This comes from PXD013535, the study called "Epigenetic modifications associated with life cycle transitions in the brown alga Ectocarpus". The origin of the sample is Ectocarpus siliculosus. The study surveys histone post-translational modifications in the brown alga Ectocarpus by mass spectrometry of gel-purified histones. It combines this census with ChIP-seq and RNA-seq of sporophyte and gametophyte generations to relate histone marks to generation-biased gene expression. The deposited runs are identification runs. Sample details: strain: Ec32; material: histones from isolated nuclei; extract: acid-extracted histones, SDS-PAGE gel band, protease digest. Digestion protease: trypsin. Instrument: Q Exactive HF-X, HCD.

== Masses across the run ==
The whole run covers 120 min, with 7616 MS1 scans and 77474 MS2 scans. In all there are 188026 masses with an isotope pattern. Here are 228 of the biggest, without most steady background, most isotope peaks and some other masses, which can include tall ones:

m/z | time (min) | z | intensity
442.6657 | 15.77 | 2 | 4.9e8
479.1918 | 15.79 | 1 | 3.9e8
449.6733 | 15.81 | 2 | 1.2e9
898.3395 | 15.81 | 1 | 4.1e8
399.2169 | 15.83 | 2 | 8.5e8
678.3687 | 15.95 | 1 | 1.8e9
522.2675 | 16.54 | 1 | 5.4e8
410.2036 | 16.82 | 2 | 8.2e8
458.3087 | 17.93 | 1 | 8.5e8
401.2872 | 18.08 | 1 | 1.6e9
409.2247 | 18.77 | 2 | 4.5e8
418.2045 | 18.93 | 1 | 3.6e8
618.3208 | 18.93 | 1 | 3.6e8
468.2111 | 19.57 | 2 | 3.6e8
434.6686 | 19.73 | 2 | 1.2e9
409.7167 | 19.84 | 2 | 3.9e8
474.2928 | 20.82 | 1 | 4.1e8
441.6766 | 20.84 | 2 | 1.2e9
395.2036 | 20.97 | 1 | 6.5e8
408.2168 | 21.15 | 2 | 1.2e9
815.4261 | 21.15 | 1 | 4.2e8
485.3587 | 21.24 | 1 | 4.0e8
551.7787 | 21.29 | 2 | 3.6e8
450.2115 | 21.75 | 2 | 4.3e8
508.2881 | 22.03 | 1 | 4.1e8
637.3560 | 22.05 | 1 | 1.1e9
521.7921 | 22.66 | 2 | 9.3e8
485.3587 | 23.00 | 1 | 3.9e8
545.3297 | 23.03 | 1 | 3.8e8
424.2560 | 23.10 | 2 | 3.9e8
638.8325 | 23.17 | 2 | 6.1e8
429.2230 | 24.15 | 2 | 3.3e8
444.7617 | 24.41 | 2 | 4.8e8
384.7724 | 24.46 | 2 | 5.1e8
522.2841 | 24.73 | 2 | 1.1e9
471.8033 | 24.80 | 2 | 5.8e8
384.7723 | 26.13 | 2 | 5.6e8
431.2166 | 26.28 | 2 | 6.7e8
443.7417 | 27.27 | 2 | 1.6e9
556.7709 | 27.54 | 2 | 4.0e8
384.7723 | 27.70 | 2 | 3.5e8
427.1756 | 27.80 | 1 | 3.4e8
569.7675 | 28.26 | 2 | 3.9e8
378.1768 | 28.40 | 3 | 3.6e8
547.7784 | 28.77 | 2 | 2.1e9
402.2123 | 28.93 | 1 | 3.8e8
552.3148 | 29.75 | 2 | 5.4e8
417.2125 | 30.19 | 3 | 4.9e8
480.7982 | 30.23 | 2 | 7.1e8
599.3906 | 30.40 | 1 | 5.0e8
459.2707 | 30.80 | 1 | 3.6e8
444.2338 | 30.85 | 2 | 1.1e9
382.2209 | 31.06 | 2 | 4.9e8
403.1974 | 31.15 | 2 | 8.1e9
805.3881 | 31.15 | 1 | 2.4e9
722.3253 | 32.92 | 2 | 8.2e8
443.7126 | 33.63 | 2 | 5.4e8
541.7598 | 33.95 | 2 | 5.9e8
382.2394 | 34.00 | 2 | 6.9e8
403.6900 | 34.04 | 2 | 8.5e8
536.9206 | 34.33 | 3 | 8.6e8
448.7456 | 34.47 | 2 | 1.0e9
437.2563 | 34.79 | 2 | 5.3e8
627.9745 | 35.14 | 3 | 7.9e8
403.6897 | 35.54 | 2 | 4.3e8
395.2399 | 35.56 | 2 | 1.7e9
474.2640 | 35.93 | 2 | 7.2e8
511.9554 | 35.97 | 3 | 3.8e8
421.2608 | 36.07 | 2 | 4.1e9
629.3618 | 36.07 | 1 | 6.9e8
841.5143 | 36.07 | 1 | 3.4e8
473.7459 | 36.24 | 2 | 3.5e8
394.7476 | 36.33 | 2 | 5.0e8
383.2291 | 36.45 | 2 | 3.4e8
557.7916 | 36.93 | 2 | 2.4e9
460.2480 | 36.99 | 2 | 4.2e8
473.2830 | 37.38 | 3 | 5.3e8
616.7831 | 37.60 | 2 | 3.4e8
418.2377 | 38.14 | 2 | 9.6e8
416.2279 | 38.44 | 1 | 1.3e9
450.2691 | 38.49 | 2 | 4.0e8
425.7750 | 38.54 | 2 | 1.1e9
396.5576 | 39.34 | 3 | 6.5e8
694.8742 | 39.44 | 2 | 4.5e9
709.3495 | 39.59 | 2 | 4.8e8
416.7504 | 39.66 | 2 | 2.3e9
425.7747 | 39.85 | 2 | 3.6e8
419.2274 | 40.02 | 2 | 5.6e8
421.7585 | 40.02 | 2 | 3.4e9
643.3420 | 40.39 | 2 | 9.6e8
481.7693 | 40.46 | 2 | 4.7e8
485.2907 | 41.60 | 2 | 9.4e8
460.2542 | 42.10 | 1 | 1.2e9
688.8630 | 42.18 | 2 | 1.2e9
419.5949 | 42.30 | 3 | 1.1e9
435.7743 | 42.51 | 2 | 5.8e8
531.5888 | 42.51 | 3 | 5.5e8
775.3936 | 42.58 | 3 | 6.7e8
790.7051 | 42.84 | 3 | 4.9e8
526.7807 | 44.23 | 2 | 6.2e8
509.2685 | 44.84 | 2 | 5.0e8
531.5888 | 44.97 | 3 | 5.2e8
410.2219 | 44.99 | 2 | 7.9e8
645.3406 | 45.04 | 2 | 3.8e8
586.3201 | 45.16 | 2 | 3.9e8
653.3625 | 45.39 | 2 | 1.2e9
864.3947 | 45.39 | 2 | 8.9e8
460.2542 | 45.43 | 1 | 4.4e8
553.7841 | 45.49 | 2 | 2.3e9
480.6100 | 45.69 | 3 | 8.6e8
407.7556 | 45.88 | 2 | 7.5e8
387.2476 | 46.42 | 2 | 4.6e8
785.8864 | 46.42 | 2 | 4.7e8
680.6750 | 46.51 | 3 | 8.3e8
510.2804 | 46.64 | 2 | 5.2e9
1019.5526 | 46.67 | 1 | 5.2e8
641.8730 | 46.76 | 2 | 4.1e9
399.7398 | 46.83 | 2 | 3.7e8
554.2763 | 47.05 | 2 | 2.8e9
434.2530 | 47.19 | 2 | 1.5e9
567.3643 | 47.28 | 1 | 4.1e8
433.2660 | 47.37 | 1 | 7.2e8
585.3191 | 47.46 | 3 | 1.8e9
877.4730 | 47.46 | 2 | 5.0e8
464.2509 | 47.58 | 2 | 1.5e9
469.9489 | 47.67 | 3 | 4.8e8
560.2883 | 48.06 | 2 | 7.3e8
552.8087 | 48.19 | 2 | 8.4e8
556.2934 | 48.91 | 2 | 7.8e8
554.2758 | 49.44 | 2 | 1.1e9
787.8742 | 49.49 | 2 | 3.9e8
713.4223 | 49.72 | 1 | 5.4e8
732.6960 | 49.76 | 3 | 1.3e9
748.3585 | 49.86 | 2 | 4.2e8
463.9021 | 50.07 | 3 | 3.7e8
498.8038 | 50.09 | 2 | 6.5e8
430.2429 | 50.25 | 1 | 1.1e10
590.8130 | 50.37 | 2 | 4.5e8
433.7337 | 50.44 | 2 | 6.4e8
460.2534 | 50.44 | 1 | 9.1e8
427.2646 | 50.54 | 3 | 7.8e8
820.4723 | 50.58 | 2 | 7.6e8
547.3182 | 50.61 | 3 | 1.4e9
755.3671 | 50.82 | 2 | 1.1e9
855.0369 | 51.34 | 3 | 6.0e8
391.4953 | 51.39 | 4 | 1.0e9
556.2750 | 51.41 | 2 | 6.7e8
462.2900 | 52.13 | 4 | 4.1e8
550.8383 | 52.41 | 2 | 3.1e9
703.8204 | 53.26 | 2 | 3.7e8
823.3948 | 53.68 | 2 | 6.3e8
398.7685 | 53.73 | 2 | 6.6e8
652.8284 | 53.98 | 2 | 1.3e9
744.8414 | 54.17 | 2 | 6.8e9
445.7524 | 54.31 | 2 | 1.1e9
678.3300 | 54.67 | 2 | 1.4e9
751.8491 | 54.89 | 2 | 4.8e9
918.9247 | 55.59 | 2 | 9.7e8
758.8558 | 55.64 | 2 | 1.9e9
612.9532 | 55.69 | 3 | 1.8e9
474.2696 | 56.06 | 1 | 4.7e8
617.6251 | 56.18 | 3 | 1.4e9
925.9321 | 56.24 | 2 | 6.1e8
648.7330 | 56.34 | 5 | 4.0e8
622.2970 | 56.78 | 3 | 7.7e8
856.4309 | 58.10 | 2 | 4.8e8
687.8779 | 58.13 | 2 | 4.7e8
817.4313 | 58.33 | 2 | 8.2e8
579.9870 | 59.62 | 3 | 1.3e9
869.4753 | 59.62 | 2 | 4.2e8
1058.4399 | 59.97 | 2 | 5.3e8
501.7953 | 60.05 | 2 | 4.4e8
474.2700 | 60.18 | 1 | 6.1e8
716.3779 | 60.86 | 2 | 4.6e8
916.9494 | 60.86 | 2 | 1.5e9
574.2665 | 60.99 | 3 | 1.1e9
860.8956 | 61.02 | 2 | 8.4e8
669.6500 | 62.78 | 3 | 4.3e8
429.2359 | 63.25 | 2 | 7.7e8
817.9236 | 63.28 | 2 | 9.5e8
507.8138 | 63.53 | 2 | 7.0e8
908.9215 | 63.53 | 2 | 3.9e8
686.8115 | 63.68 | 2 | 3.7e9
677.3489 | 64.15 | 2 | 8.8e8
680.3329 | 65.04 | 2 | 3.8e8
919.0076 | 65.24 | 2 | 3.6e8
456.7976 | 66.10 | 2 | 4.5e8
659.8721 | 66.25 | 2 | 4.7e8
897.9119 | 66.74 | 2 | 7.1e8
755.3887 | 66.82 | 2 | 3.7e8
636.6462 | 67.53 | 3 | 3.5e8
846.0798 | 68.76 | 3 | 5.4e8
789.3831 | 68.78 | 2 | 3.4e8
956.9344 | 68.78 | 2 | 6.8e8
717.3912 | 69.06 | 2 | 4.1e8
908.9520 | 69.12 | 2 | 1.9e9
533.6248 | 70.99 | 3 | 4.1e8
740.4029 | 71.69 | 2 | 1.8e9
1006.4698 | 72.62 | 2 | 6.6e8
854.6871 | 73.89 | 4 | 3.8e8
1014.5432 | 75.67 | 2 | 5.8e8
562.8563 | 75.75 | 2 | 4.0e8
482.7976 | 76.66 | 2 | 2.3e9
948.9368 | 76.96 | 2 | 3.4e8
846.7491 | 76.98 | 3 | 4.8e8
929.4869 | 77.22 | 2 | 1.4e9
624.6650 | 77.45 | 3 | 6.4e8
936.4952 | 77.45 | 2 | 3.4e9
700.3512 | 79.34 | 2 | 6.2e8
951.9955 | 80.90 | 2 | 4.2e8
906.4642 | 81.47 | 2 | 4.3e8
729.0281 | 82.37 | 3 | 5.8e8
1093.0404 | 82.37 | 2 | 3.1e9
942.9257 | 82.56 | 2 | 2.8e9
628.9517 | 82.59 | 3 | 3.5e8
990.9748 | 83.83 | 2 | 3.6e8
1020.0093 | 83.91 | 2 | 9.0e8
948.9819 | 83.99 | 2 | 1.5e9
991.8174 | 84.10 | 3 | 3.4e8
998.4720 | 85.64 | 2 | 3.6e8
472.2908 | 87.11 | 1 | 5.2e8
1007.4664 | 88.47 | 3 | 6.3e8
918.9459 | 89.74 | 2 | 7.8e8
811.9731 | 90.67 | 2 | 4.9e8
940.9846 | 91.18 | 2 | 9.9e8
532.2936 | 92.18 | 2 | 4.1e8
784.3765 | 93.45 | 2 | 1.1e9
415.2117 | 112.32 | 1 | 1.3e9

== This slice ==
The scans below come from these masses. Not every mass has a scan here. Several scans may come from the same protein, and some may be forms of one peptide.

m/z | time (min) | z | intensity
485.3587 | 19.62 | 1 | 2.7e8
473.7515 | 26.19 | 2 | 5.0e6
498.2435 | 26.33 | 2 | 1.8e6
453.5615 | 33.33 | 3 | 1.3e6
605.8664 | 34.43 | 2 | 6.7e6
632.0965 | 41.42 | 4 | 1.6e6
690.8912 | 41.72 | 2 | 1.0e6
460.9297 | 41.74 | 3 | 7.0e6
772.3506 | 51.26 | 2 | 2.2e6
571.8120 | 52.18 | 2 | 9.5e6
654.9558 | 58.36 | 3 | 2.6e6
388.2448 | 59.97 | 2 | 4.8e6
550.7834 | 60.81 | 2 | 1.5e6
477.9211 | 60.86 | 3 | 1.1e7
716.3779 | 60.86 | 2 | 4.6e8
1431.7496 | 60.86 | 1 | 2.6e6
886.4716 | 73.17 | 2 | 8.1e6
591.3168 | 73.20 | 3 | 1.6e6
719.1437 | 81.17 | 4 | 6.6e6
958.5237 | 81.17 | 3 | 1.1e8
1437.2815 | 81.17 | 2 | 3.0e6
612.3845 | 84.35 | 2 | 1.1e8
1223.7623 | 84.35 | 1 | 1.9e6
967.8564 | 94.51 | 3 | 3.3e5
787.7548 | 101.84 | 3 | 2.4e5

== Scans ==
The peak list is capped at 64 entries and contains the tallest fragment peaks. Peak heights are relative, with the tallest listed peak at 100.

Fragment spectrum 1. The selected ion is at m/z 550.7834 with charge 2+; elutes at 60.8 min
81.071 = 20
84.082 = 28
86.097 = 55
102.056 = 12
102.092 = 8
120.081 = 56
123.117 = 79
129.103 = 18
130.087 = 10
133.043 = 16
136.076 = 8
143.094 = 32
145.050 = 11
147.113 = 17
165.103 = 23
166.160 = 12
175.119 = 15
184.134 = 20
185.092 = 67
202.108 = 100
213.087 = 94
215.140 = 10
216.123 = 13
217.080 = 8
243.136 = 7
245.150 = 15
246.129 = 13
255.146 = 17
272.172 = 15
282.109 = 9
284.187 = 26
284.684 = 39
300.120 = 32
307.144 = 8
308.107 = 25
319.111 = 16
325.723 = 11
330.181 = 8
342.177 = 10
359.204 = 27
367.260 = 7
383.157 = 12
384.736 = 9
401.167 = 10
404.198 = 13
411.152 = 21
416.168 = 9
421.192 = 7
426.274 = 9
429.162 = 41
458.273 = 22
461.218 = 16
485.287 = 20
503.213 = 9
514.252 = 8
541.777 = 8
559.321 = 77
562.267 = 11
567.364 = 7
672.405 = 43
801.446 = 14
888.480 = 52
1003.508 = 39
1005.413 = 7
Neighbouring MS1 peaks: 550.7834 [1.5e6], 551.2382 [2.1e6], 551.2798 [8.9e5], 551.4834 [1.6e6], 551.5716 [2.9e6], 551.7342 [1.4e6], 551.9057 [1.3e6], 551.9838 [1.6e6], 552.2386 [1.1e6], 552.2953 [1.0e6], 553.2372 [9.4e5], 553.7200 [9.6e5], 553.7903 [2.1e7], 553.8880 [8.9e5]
Possible sequences: {"PDSEITVSPR": "confident"}
Annotation: 175.12 = y1+; 272.17 = y2+; 359.20 = y3+; 458.27 = y4+; 559.32 = y5+; 672.41 = y6+; 801.45 = y7+; 888.48 = y8+; 1003.51 = y9+; 213.09 = b2+; 300.12 = b3+; 429.16 = b4+; 255.15 = y2-NH3+; 342.18 = y3-NH3+; 282.11 = b3-H2O+; 411.15 = b4-H2O+; 185.09 = a2+; 401.17 = a4+; 541.78 = precursor-H2O++; 215.14 = int. IT; 217.08 = int. SE; 243.14 = int. EI; 86.10 = immonium L/I; 102.06 = immonium E

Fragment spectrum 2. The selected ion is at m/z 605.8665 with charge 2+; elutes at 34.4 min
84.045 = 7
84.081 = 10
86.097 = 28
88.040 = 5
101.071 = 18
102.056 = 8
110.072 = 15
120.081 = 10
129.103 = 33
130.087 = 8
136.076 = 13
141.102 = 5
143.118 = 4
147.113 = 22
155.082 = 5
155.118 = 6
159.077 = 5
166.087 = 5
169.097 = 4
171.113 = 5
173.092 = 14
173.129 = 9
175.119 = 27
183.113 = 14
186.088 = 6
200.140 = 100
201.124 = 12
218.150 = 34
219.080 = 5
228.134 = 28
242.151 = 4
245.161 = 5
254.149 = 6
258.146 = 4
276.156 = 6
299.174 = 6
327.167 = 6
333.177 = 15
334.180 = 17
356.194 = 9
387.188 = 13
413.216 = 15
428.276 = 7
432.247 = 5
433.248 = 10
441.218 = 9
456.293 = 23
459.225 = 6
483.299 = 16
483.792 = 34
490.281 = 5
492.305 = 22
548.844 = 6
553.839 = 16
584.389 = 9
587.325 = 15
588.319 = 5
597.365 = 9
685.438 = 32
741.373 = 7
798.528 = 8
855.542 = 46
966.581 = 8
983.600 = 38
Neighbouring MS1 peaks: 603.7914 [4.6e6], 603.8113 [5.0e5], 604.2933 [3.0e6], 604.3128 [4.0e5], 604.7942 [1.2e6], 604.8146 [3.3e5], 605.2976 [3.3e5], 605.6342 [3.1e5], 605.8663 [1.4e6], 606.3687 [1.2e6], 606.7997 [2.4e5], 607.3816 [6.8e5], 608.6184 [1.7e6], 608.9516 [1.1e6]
Possible sequences: unassigned

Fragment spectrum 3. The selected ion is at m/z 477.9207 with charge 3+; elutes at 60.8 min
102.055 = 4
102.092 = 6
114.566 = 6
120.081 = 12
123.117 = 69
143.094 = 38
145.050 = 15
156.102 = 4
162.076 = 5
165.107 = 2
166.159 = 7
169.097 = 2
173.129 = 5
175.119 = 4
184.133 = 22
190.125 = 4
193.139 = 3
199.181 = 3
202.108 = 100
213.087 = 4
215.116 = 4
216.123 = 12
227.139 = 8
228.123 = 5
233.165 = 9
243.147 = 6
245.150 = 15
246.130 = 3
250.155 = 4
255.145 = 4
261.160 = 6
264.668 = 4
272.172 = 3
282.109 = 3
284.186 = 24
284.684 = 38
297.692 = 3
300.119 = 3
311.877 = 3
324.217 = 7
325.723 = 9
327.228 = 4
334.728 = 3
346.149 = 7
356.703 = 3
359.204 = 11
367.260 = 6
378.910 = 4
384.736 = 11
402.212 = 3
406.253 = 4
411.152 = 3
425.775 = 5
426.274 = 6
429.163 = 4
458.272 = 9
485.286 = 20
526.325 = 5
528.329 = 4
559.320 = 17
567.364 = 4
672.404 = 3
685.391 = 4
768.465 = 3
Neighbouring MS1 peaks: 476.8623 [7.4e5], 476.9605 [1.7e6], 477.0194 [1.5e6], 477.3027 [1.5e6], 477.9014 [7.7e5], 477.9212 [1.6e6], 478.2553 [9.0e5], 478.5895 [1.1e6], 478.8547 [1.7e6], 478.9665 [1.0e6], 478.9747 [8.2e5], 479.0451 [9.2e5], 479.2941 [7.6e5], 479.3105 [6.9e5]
Compared with scan 1, this peptide measures about 331.19 Da heavier. Recurring here: scan 1's y1+, y2+, y3+, y4+, y5+ and y6+.
Possible sequences: {"FLAPDSEITVSPR": "fairly confident"}
Annotation: 175.12 = y1+; 272.17 = y2+; 359.20 = y3+; 458.27 = y4+; 559.32 = y5+; 672.40 = y6+; 261.16 = b2+; 255.15 = y2-NH3+; 243.15 = b2-H2O+; 233.17 = a2+; 102.06 = immonium E; 120.08 = immonium F

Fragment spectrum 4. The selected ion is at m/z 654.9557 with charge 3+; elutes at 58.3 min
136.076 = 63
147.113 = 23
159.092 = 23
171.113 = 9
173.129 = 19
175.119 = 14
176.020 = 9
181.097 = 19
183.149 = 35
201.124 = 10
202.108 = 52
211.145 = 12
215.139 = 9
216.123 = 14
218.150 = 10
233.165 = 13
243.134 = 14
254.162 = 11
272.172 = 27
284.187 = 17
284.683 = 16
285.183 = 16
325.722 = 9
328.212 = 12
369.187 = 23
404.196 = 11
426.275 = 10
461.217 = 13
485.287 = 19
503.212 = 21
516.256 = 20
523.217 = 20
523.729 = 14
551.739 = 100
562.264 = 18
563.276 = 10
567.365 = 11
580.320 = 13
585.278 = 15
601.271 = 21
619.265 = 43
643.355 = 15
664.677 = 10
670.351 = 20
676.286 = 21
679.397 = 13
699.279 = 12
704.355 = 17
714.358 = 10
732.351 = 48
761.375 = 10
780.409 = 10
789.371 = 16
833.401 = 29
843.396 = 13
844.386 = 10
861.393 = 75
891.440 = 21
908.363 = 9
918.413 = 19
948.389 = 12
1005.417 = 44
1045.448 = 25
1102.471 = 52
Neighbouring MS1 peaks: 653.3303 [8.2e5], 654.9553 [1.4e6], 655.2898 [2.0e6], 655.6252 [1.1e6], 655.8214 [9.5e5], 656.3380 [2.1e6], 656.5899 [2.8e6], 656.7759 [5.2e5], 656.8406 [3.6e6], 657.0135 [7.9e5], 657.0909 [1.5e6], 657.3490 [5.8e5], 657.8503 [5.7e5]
Possible sequences: unknown

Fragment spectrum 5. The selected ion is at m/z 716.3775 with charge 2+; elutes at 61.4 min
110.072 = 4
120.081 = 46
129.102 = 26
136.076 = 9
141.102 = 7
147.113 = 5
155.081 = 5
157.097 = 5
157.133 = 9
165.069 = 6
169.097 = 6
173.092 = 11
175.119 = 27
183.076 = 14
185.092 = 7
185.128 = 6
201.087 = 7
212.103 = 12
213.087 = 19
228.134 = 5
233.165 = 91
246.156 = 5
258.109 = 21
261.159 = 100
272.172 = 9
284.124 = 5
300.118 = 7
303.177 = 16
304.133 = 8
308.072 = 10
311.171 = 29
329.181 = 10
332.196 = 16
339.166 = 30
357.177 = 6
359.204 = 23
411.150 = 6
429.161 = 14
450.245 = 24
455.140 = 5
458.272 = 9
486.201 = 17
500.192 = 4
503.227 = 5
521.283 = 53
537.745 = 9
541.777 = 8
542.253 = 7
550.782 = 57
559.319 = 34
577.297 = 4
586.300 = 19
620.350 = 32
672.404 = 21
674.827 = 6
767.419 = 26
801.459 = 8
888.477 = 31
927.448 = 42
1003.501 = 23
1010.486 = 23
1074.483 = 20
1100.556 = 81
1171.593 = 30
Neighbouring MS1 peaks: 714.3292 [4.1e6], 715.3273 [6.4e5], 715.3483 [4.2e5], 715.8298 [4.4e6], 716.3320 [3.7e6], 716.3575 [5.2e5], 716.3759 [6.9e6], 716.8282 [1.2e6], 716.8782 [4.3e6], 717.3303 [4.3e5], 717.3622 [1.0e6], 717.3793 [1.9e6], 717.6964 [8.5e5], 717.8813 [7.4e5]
The same neutral mass as scan 3, at another charge. Shared peaks include that scan's b2+, y1+, y2+, y3+, y4+, y5+ and y6+.
Possible sequences: {"FLAPDSEITVSPR": "confident"}
Annotation: 175.12 = y1+; 272.17 = y2+; 359.20 = y3+; 458.27 = y4+; 559.32 = y5+; 672.40 = y6+; 888.48 = y8+; 1003.50 = y9+; 1100.56 = y10+; 550.78 = y10++; 1171.59 = y11+; 586.30 = y11++; 261.16 = b2+; 332.20 = b3+; 541.78 = y10-H2O++; 577.30 = y11-H2O++; 233.17 = a2+; 141.10 = int. AP-CO; 157.10 = int. SP-CO; 157.13 = int. LA-CO; 169.10 = int. AP; 185.09 = int. SP; 185.13 = int. LA; 213.09 = int. PD; 284.12 = int. APD; 300.12 = int. PDS; 429.16 = int. PDSE; 120.08 = immonium F
Looks chimeric with: EAGVM[Oxidation]C[Carbamidomethyl]FVAFQR [z=2] - 201.09 = b2+; 258.11 = b3+; 303.18 = y2+; 357.18 = b4+; 450.25 = y3+; 521.28 = y4+; 620.35 = y5+; 767.42 = y6+; 927.45 = y7+; 1074.48 = y8+

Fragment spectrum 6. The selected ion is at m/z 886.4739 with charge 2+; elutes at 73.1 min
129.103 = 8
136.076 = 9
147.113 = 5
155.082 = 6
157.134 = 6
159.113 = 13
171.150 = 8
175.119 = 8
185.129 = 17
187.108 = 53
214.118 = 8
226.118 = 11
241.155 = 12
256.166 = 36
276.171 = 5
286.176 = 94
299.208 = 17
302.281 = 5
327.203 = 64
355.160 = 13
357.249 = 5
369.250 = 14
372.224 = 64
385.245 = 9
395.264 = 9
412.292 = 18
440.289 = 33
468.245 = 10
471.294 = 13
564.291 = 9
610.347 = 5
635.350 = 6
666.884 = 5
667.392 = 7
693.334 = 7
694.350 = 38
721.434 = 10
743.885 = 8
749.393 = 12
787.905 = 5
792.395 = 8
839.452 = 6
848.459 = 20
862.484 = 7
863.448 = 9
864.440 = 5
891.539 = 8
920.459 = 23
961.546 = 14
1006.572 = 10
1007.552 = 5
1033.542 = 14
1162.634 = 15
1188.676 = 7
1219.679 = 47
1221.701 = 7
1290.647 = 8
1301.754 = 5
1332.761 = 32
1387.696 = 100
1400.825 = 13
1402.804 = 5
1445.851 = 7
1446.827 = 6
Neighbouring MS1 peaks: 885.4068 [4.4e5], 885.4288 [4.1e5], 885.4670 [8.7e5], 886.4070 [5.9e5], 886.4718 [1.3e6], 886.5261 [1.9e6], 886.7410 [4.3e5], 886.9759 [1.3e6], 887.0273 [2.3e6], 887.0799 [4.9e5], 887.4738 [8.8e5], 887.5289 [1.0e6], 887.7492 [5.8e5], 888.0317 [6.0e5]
Possible sequences: {"SVVVPGAELGAVEFGGQR": "confident"}
Annotation: 175.12 = y1+; 564.29 = y5+; 693.33 = y6+; 792.40 = y7+; 920.46 = y9+; 1033.54 = y10+; 1290.65 = y13+; 1387.70 = y14+; 694.35 = y14++; 743.89 = y15++; 187.11 = b2+; 286.18 = b3+; 385.25 = b4+; 610.35 = b7+; 159.11 = a2+; 357.25 = a4+; 226.12 = int. PGA; 355.16 = int. PGAE; 395.26 = int. VVVP; 468.25 = int. PGAEL

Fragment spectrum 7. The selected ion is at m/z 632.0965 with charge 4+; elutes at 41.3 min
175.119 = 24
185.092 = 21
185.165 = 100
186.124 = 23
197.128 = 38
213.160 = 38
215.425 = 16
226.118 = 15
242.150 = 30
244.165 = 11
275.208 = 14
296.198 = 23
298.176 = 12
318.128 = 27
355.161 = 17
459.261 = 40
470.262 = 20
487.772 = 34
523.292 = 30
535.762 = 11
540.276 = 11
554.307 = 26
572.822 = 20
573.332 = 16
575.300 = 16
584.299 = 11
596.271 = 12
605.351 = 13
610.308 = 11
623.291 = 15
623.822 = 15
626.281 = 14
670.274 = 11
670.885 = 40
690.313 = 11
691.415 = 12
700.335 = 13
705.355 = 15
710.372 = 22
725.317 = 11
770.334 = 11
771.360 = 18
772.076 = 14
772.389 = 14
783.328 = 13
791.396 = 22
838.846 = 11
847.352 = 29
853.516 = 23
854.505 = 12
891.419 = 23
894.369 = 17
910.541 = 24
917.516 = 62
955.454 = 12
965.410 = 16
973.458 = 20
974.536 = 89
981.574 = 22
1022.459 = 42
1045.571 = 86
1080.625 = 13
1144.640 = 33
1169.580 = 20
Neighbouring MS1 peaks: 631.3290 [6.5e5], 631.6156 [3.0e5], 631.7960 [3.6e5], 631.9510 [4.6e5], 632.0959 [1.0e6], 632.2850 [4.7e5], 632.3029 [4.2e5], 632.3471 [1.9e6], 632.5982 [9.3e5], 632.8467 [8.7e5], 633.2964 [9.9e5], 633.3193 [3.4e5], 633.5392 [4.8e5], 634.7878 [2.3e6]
Possible sequences: {"VLGKPQETSASSPVVAGPEVM[Oxidation]AVKK": "fairly confident"}
Annotation: 275.21 = y2+; 691.42 = y6+; 917.52 = y8+; 459.26 = y8++; 974.54 = y9+; 487.77 = y9++; 1045.57 = y10+; 523.29 = y10++; 1144.64 = y11+; 572.82 = y11++; 670.89 = y13++; 213.16 = b2+; 853.52 = y8-CH4SO+; 910.54 = y9-CH4SO+; 981.57 = y10-CH4SO+; 584.30 = b12-H2O++; 185.17 = a2+; 185.09 = int. SP; 186.12 = int. GK; 197.13 = int. PV; 226.12 = int. PQ; 296.20 = int. PVV; 318.13 = int. ETS; 355.16 = int. PQE

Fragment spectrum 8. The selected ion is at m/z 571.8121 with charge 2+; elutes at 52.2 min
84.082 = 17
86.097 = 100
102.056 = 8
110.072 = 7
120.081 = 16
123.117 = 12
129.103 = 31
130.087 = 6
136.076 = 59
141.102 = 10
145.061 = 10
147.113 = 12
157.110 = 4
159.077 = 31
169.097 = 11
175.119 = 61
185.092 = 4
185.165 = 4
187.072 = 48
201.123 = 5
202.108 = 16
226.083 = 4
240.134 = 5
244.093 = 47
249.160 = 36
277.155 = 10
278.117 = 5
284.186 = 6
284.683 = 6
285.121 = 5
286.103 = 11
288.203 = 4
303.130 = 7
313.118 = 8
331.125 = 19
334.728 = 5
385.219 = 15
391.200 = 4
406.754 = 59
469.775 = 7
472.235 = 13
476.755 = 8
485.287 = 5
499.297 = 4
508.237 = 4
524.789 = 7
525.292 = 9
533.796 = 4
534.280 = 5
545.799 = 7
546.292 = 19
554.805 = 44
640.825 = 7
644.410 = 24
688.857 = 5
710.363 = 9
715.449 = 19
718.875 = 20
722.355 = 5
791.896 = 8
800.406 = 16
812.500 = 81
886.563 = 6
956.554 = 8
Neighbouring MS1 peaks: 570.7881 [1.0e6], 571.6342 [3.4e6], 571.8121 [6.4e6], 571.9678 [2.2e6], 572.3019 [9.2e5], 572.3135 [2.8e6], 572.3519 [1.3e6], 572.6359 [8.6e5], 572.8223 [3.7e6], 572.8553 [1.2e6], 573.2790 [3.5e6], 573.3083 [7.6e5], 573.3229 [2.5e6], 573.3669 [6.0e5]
Possible sequences: {"DAGSPAGSLVIR": "confident"}
Annotation: 175.12 = y1+; 288.20 = y2+; 644.41 = y6+; 715.45 = y7+; 812.50 = y8+; 406.75 = y8++; 956.55 = y10+; 187.07 = b2+; 244.09 = b3+; 331.13 = b4+; 157.11 = y1-H2O+; 469.78 = y10-H2O++; 226.08 = b3-H2O+; 313.12 = b4-H2O+; 159.08 = a2+; 303.13 = a4+; 141.10 = int. PA-CO; 145.06 = int. GS; 169.10 = int. PA; 185.09 = int. SP; 201.12 = int. SL; 86.10 = immonium L/I

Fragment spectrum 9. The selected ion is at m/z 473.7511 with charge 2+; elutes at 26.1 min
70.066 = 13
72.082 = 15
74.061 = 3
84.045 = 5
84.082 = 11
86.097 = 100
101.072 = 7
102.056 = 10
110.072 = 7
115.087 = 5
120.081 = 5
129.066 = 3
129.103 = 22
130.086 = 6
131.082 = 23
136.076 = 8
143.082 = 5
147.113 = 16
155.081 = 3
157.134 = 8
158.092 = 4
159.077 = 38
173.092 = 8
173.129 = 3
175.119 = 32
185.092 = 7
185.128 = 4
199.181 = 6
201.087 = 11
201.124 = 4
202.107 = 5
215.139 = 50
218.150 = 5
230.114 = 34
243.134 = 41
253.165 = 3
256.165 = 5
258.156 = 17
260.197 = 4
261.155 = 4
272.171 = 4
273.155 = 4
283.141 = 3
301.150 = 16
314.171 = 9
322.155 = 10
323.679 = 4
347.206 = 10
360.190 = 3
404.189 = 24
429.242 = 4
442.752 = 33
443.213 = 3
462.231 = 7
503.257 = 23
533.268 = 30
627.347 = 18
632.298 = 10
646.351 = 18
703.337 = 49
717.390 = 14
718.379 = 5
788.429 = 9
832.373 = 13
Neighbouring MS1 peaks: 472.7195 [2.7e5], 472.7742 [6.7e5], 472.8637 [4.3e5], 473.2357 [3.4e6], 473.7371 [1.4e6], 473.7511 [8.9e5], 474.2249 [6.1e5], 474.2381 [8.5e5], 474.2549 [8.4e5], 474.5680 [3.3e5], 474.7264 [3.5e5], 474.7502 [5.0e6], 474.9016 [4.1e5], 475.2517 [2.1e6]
Possible sequences: {"SAAAIADTAR": "confident"}
Annotation: 175.12 = y1+; 347.21 = y3+; 462.23 = y4+; 533.27 = y5+; 646.35 = y6+; 323.68 = y6++; 717.39 = y7+; 788.43 = y8+; 159.08 = b2+; 230.11 = b3+; 301.15 = b4+; 158.09 = y1-NH3+; 283.14 = b4-H2O+; 131.08 = a2+; 273.16 = a4+; 256.17 = int. AAI; 74.06 = immonium T; 86.10 = immonium L/I

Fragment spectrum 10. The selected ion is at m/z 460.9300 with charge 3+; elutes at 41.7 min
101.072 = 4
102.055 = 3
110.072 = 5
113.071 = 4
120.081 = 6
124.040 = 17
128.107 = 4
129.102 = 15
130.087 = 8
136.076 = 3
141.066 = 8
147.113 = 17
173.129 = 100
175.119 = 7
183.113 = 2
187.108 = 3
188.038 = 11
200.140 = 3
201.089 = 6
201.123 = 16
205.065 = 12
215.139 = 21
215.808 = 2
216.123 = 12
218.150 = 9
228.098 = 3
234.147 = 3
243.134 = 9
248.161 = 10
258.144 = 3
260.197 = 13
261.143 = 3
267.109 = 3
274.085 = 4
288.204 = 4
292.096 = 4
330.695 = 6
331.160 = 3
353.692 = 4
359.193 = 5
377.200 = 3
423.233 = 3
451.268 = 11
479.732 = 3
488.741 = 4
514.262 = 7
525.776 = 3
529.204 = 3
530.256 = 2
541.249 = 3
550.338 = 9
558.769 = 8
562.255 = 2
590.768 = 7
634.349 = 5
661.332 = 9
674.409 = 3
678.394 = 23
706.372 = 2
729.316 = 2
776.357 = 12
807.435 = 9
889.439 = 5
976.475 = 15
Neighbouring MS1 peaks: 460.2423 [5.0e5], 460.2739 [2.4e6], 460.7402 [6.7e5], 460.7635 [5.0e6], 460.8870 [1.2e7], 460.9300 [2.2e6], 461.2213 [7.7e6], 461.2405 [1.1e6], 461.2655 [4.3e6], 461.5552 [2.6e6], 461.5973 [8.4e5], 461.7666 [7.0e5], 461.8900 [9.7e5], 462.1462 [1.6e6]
Possible sequences: {"LHRPGLLNFDAK": "fairly confident"}
Annotation: 147.11 = y1+; 218.15 = y2+; 634.35 = y11++; 423.23 = y11+++; 674.41 = b6+; 451.27 = b8++; 129.10 = y1-H2O+; 130.09 = y1-NH3+; 200.14 = y2-H2O+; 201.12 = y2-NH3+; 110.07 = immonium H; 120.08 = immonium F
Looks chimeric with: SLGM[Oxidation]SLDFHETK [z=3] - 248.16 = y2+; 258.14 = b3+; 514.26 = y4+; 661.33 = y5+; 776.36 = y6+; 889.44 = y7+; 976.48 = y8+

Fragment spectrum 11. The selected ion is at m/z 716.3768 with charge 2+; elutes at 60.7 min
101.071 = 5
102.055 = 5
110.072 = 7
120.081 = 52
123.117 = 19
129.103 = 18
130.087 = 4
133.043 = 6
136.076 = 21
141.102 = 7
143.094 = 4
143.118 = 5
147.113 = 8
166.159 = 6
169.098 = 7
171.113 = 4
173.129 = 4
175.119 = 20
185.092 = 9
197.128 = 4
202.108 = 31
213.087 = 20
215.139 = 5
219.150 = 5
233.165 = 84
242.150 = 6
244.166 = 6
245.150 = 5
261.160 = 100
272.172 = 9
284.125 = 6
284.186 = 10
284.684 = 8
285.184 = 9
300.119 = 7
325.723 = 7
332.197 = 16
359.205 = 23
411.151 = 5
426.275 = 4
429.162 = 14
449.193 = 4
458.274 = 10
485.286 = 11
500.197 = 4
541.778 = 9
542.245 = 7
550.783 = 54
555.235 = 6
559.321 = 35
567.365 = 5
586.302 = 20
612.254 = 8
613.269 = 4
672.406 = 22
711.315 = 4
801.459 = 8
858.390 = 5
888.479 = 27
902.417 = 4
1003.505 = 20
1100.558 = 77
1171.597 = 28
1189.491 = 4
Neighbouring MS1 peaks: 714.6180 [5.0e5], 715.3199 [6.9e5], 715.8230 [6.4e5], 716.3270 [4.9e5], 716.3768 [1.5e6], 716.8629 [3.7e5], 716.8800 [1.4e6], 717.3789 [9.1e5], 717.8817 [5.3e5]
The same neutral mass as scan 3, in a different charge state and at about the same time. The peaks in common include scan 3's b2+, y1+, y2+, y3+, y4+, y5+ and y6+.
Possible sequences: {"FLAPDSEITVSPR": "confident"}
Annotation: 175.12 = y1+; 272.17 = y2+; 359.21 = y3+; 458.27 = y4+; 559.32 = y5+; 672.41 = y6+; 888.48 = y8+; 1003.51 = y9+; 1100.56 = y10+; 550.78 = y10++; 1171.60 = y11+; 586.30 = y11++; 261.16 = b2+; 332.20 = b3+; 541.78 = y10-H2O++; 233.17 = a2+; 141.10 = int. AP-CO; 169.10 = int. AP; 185.09 = int. SP; 197.13 = int. IT-H2O; 213.09 = int. PD; 215.14 = int. IT; 284.13 = int. APD; 300.12 = int. PDS; 429.16 = int. PDSE; 542.25 = int. PDSEI; 102.06 = immonium E; 120.08 = immonium F

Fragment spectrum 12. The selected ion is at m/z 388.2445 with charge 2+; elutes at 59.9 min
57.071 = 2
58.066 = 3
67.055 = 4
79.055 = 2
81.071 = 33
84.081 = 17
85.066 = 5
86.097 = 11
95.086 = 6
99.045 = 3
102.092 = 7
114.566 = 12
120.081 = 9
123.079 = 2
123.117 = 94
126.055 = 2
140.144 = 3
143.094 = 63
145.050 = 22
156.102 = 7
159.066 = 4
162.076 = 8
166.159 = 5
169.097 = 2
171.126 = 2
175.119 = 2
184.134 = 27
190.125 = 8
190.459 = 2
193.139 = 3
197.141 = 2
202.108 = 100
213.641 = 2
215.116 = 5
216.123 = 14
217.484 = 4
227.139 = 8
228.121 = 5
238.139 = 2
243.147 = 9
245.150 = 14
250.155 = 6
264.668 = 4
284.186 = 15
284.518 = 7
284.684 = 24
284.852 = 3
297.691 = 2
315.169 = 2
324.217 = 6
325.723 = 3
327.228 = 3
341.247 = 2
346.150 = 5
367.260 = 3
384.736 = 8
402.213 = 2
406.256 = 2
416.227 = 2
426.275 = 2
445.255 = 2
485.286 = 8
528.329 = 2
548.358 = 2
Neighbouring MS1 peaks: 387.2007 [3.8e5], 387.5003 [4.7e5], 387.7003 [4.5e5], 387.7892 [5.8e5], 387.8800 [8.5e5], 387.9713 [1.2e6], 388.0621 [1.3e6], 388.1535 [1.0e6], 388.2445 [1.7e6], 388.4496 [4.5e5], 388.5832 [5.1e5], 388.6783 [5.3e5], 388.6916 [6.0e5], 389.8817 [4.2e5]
Possible sequences: no reliable match

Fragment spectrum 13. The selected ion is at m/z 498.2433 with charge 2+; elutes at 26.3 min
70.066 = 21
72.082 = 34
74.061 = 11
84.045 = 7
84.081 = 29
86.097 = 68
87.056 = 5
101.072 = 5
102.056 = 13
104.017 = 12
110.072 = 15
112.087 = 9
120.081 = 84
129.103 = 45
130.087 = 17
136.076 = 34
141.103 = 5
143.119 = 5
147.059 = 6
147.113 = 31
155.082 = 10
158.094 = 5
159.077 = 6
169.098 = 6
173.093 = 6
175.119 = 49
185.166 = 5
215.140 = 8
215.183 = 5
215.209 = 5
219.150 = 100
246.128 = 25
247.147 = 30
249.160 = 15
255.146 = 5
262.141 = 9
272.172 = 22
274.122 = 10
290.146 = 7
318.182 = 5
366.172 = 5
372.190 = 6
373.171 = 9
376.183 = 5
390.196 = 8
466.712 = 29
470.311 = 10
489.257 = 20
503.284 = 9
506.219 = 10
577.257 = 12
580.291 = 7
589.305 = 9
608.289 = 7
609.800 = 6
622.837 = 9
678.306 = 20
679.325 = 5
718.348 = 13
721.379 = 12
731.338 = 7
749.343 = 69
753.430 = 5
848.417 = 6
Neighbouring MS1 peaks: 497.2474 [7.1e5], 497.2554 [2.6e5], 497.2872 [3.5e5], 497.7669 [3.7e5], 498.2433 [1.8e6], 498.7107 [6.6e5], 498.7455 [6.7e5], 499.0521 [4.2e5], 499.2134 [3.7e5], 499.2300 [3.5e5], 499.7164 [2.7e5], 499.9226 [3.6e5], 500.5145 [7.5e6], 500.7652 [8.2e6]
Possible sequences: {"FVATASEDR": "confident"}
Annotation: 175.12 = y1+; 290.15 = y2+; 506.22 = y4+; 577.26 = y5+; 678.31 = y6+; 749.34 = y7+; 848.42 = y8+; 247.15 = b2+; 318.18 = b3+; 158.09 = y1-NH3+; 731.34 = y7-H2O+; 366.17 = y7-H2O++; 219.15 = a2+; 155.08 = int. AT-H2O; 159.08 = int. AS; 173.09 = int. AT; 72.08 = immonium V; 74.06 = immonium T; 84.05 = immonium E-H2O; 102.06 = immonium E; 112.09 = immonium R-NH3; 120.08 = immonium F

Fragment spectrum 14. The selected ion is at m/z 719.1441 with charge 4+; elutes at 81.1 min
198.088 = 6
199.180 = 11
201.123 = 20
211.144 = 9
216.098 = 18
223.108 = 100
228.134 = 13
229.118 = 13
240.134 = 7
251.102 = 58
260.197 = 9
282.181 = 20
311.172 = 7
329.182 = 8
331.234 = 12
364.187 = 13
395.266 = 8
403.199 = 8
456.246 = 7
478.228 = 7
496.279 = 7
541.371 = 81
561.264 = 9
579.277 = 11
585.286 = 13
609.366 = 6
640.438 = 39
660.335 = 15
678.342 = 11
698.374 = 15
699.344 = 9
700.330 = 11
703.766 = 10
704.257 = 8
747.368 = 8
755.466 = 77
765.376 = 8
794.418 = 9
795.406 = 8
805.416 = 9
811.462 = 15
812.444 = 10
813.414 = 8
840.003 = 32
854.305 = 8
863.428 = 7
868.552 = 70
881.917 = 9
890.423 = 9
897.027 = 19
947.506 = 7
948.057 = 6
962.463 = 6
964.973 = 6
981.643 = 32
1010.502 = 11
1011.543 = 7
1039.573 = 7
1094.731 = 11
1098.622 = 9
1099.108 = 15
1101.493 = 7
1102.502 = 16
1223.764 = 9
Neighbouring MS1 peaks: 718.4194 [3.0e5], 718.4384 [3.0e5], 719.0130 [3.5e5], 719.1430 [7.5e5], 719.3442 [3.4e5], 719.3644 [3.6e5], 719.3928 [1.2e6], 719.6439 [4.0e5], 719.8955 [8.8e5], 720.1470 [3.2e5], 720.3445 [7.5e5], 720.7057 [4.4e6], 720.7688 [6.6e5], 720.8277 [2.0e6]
Possible sequences: {"SYLNTVSNTTNPTEKEIIIDVPLALK": "confident"}
Annotation: 260.20 = y2+; 331.23 = y3+; 541.37 = y5+; 640.44 = y6+; 755.47 = y7+; 868.55 = y8+; 981.64 = y9+; 1223.76 = y11+; 840.00 = y15++; 897.03 = y16++; 251.10 = b2+; 364.19 = b3+; 478.23 = b4+; 579.28 = b5+; 678.34 = b6+; 765.38 = b7+; 890.42 = b16++; 561.26 = b5-H2O+; 660.34 = b6-H2O+; 747.37 = b7-H2O+; 962.46 = b9-H2O+; 881.92 = b16-NH3++; 223.11 = a2+; 198.09 = int. NT-H2O; 201.12 = int. TV; 211.14 = int. PL; 216.10 = int. NT; 228.13 = int. LN; 229.12 = int. ID; 282.18 = int. PLA; 311.17 = int. LNT-H2O; 329.18 = int. LNT; 395.27 = int. PLAL; 456.25 = int. PTEK; 585.29 = int. PTEKE; 698.37 = int. PTEKEI

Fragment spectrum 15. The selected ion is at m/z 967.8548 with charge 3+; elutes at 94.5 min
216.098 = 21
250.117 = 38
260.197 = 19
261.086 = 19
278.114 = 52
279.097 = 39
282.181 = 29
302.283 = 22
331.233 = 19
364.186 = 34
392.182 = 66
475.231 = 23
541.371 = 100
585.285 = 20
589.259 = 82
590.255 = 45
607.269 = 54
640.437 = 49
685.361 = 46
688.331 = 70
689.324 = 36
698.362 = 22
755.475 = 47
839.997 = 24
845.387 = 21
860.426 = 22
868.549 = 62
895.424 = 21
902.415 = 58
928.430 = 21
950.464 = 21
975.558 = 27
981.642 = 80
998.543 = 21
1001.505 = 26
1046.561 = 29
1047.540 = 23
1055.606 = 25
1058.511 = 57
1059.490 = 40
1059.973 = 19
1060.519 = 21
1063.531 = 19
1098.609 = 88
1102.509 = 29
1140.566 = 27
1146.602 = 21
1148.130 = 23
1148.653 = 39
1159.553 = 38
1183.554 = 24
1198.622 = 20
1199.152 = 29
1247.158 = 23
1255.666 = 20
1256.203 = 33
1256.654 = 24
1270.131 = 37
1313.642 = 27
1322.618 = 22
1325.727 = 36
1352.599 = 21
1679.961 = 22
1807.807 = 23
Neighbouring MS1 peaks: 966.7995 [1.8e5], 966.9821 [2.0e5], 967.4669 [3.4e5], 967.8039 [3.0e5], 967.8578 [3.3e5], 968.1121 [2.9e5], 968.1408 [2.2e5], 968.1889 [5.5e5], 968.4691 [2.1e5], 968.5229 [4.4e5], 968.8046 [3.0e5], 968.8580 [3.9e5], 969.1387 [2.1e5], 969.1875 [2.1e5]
Compared with scan 14, the neutral mass is about 28.00 Da heavier. Shared peaks include that scan's y2+, y3+, y5+, y6+, y8+, y9+ and y15++. Moved by the same mass: that scan's b2+ to 279.10, b3+ to 392.18, b5+ to 607.27.
Possible sequences: {"[Formyl]-SYLNTVSNTTNPTEKEIIIDVPLALK": "leaning", "S[Formyl]YLNTVSNTTNPTEKEIIIDVPLALK": "doubtful"}
Annotation for the leading candidate: 260.20 = y2+; 331.23 = y3+; 541.37 = y5+; 640.44 = y6+; 868.55 = y8+; 981.64 = y9+; 840.00 = y15++; 1098.61 = y20++; 1148.13 = y21++; 279.10 = b2+; 392.18 = b3+; 607.27 = b5+; 261.09 = b2-H2O+; 589.26 = b5-H2O+; 688.33 = b6-H2O+; 895.42 = b16-H2O++; 364.19 = a3+; 216.10 = int. NT; 282.18 = int. PLA; 585.29 = int. PTEKE

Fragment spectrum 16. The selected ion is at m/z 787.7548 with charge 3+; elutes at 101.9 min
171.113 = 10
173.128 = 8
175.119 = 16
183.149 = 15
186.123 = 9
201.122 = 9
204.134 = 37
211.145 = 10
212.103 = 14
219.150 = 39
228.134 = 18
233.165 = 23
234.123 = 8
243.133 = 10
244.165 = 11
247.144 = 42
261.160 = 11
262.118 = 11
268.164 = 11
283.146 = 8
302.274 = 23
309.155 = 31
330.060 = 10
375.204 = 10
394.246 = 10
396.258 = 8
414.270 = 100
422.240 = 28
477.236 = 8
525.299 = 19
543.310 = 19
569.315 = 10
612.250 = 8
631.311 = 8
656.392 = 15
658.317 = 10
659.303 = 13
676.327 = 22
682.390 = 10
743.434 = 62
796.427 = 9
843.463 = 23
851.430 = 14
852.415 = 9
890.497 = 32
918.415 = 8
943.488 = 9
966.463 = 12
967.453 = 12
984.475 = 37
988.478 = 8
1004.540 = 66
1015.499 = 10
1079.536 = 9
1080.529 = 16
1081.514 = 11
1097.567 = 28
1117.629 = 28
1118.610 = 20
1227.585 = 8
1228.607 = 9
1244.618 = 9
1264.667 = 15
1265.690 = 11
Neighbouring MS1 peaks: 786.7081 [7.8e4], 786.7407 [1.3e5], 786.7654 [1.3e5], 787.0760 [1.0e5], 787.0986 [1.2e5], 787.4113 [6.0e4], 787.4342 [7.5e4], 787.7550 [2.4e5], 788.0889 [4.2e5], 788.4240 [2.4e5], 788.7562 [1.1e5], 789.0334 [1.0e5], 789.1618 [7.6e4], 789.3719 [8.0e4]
Possible sequences: no peptide assigned

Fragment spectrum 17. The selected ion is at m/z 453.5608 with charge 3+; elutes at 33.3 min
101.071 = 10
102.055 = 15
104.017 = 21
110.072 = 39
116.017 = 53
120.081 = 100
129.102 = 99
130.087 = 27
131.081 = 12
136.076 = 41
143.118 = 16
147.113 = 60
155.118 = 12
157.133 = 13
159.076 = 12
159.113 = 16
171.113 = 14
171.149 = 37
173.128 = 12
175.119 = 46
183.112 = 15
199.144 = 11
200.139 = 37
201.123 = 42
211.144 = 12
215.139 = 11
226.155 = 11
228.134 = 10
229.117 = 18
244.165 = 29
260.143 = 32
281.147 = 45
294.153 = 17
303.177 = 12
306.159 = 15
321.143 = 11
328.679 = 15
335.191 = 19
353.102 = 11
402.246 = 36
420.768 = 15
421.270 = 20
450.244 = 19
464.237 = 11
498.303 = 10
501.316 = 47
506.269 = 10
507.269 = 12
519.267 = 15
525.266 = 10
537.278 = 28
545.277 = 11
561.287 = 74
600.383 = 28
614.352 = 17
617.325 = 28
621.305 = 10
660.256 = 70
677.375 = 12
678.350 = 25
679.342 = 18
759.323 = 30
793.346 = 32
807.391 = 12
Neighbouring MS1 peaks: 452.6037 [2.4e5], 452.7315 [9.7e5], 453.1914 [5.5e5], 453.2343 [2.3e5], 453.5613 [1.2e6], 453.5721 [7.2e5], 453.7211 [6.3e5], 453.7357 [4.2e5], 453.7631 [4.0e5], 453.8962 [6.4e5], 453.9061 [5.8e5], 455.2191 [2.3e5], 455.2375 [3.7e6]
Possible sequences: {"GVHGVSFNPESTK": "confident"}
Annotation: 147.11 = y1+; 335.19 = y3+; 464.24 = y4+; 561.29 = y5+; 281.15 = y5++; 294.15 = b3+; 450.24 = b5+; 537.28 = b6+; 130.09 = y1-NH3+; 519.27 = b6-H2O+; 129.10 = a2+; 102.06 = immonium E; 110.07 = immonium H; 120.08 = immonium F

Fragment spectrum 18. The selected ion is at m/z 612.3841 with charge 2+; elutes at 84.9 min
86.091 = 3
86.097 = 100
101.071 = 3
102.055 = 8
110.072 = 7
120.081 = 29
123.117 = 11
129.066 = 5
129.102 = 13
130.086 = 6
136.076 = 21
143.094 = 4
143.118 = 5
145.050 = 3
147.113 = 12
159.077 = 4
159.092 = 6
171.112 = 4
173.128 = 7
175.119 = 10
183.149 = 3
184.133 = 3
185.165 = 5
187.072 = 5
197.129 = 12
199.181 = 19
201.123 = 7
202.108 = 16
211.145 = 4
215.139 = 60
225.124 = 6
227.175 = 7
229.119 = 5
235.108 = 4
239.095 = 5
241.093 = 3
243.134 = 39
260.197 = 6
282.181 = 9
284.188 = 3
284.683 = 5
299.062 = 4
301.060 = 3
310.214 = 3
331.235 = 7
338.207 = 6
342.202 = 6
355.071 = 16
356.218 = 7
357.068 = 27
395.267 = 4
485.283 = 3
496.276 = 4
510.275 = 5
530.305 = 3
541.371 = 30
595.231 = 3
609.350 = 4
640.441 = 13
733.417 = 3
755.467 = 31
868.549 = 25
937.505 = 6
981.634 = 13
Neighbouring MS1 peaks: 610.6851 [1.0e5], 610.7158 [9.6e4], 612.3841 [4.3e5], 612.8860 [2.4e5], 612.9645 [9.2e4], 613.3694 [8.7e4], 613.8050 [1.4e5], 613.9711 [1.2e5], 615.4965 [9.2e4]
Against scan 14, this peptide measures about 1649.79 Da lighter. Recurring here: scan 14's y2+, y3+, y5+, y6+, y7+, y8+ and y9+.
Possible sequences: {"EIIIDVPLALK": "confident"}
Annotation: 147.11 = y1+; 260.20 = y2+; 331.24 = y3+; 541.37 = y5+; 640.44 = y6+; 755.47 = y7+; 868.55 = y8+; 981.63 = y9+; 243.13 = b2+; 356.22 = b3+; 129.10 = y1-H2O+; 130.09 = y1-NH3+; 225.12 = b2-H2O+; 338.21 = b3-H2O+; 102.06 = a1+; 215.14 = a2+; 183.15 = int. PL-CO; 197.13 = int. VP; 199.18 = int. II-CO; 201.12 = int. ID-CO; 211.15 = int. PL; 227.18 = int. II; 229.12 = int. ID; 282.18 = int. PLA; 310.21 = int. VPL; 342.20 = int. IID; 395.27 = int. PLAL; 86.10 = immonium L/I

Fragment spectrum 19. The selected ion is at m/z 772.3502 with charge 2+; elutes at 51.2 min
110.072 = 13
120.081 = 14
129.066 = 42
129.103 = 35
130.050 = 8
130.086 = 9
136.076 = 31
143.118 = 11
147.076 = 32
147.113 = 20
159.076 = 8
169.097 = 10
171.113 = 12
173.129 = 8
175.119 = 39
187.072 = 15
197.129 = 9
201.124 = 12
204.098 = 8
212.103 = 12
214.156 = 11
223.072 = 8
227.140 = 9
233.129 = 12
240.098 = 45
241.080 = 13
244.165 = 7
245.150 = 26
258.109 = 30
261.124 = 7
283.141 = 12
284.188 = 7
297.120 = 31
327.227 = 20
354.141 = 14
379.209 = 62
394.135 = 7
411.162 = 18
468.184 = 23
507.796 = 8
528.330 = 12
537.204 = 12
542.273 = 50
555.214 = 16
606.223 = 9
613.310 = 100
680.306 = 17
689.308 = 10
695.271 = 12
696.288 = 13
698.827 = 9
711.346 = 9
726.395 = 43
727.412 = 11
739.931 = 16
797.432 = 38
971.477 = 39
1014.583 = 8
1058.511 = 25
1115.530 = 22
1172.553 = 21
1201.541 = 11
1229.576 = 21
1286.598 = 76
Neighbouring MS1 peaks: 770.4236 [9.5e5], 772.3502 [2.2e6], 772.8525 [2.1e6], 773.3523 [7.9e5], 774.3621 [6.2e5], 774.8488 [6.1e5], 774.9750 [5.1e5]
Possible sequences: {"EQGGGGSC[Propionamide]AIAYGFR": "fairly confident"}
Annotation: 175.12 = y1+; 379.21 = y3+; 542.27 = y4+; 613.31 = y5+; 726.40 = y6+; 797.43 = y7+; 971.48 = y8+; 1058.51 = y9+; 1115.53 = y10+; 1172.55 = y11+; 1229.58 = y12+; 1286.60 = y13+; 258.11 = b2+; 698.83 = y14-H2O++; 240.10 = b2-H2O+; 241.08 = b2-NH3+; 297.12 = b3-H2O+; 354.14 = b4-H2O+; 411.16 = b5-H2O+; 468.18 = b6-H2O+; 555.21 = b7-H2O+; 120.08 = immonium F; 136.08 = immonium Y

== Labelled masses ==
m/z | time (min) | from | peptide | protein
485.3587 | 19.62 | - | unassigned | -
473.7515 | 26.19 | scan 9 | SAAAIADTAR | Arrestin-like N-terminal domain-containing protein (D7FWP6)
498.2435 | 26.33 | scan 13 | FVATASEDR | Uncharacterized protein (D7G2G6)
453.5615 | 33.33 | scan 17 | GVHGVSFNPESTK | Uncharacterized protein (D7G2G6)
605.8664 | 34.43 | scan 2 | unassigned | -
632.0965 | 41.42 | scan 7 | VLGKPQETSASSPVVAGPEVM[Oxidation]AVKK | Arrestin-like N-terminal domain-containing protein (D7FWP6)
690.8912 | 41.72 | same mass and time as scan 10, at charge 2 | LHRPGLLNFDAK | Arrestin-like N-terminal domain-containing protein (D7FWP6)
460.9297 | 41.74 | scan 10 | LHRPGLLNFDAK | Arrestin-like N-terminal domain-containing protein (D7FWP6)
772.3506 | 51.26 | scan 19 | EQGGGGSC[Propionamide]AIAYGFR | Arrestin-like N-terminal domain-containing protein (D7FWP6)
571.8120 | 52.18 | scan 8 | DAGSPAGSLVIR | Arrestin-like N-terminal domain-containing protein (D7FWP6)
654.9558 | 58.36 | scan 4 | unassigned | -
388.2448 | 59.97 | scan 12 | unassigned | -
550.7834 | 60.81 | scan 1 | PDSEITVSPR | psaF
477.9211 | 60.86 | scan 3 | FLAPDSEITVSPR | psaF
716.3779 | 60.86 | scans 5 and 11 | FLAPDSEITVSPR | psaF
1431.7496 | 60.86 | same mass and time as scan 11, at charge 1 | FLAPDSEITVSPR | psaF
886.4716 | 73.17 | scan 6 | SVVVPGAELGAVEFGGQR | Arrestin-like N-terminal domain-containing protein (D7FWP6)
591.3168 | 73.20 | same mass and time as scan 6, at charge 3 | SVVVPGAELGAVEFGGQR | Arrestin-like N-terminal domain-containing protein (D7FWP6)
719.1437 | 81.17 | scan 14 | SYLNTVSNTTNPTEKEIIIDVPLALK | psaF
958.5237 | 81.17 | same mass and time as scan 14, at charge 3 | SYLNTVSNTTNPTEKEIIIDVPLALK | psaF
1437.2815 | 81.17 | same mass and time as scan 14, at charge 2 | SYLNTVSNTTNPTEKEIIIDVPLALK | psaF
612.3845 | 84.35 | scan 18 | EIIIDVPLALK | psaF
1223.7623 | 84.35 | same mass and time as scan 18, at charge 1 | EIIIDVPLALK | psaF
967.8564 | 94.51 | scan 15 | [Formyl]-SYLNTVSNTTNPTEKEIIIDVPLALK (site uncertain) | psaF
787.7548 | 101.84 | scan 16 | unassigned | -

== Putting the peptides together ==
- Scans 1, 3, 5, 11, 14, 15 and 18: 4 peptides of Photosystem I reaction center subunit III (psaF, D1J7A8). These scans cover residues 159-184 and 205-217 of its 217 residues.
- Scans 6, 7, 8, 9, 10 and 19: 6 peptides of Arrestin-like N-terminal domain-containing protein (Esi_0309_0041, D7FWP6). These scans cover residues 32-43, 118-132, 135-146, 153-177, 274-291 and 294-303 of its 390 residues.
- Scans 13 and 17: 2 peptides of Uncharacterized protein (Esi_0475_0004, D7G2G6). These scans cover residues 86-94 and 271-283 of its 411 residues.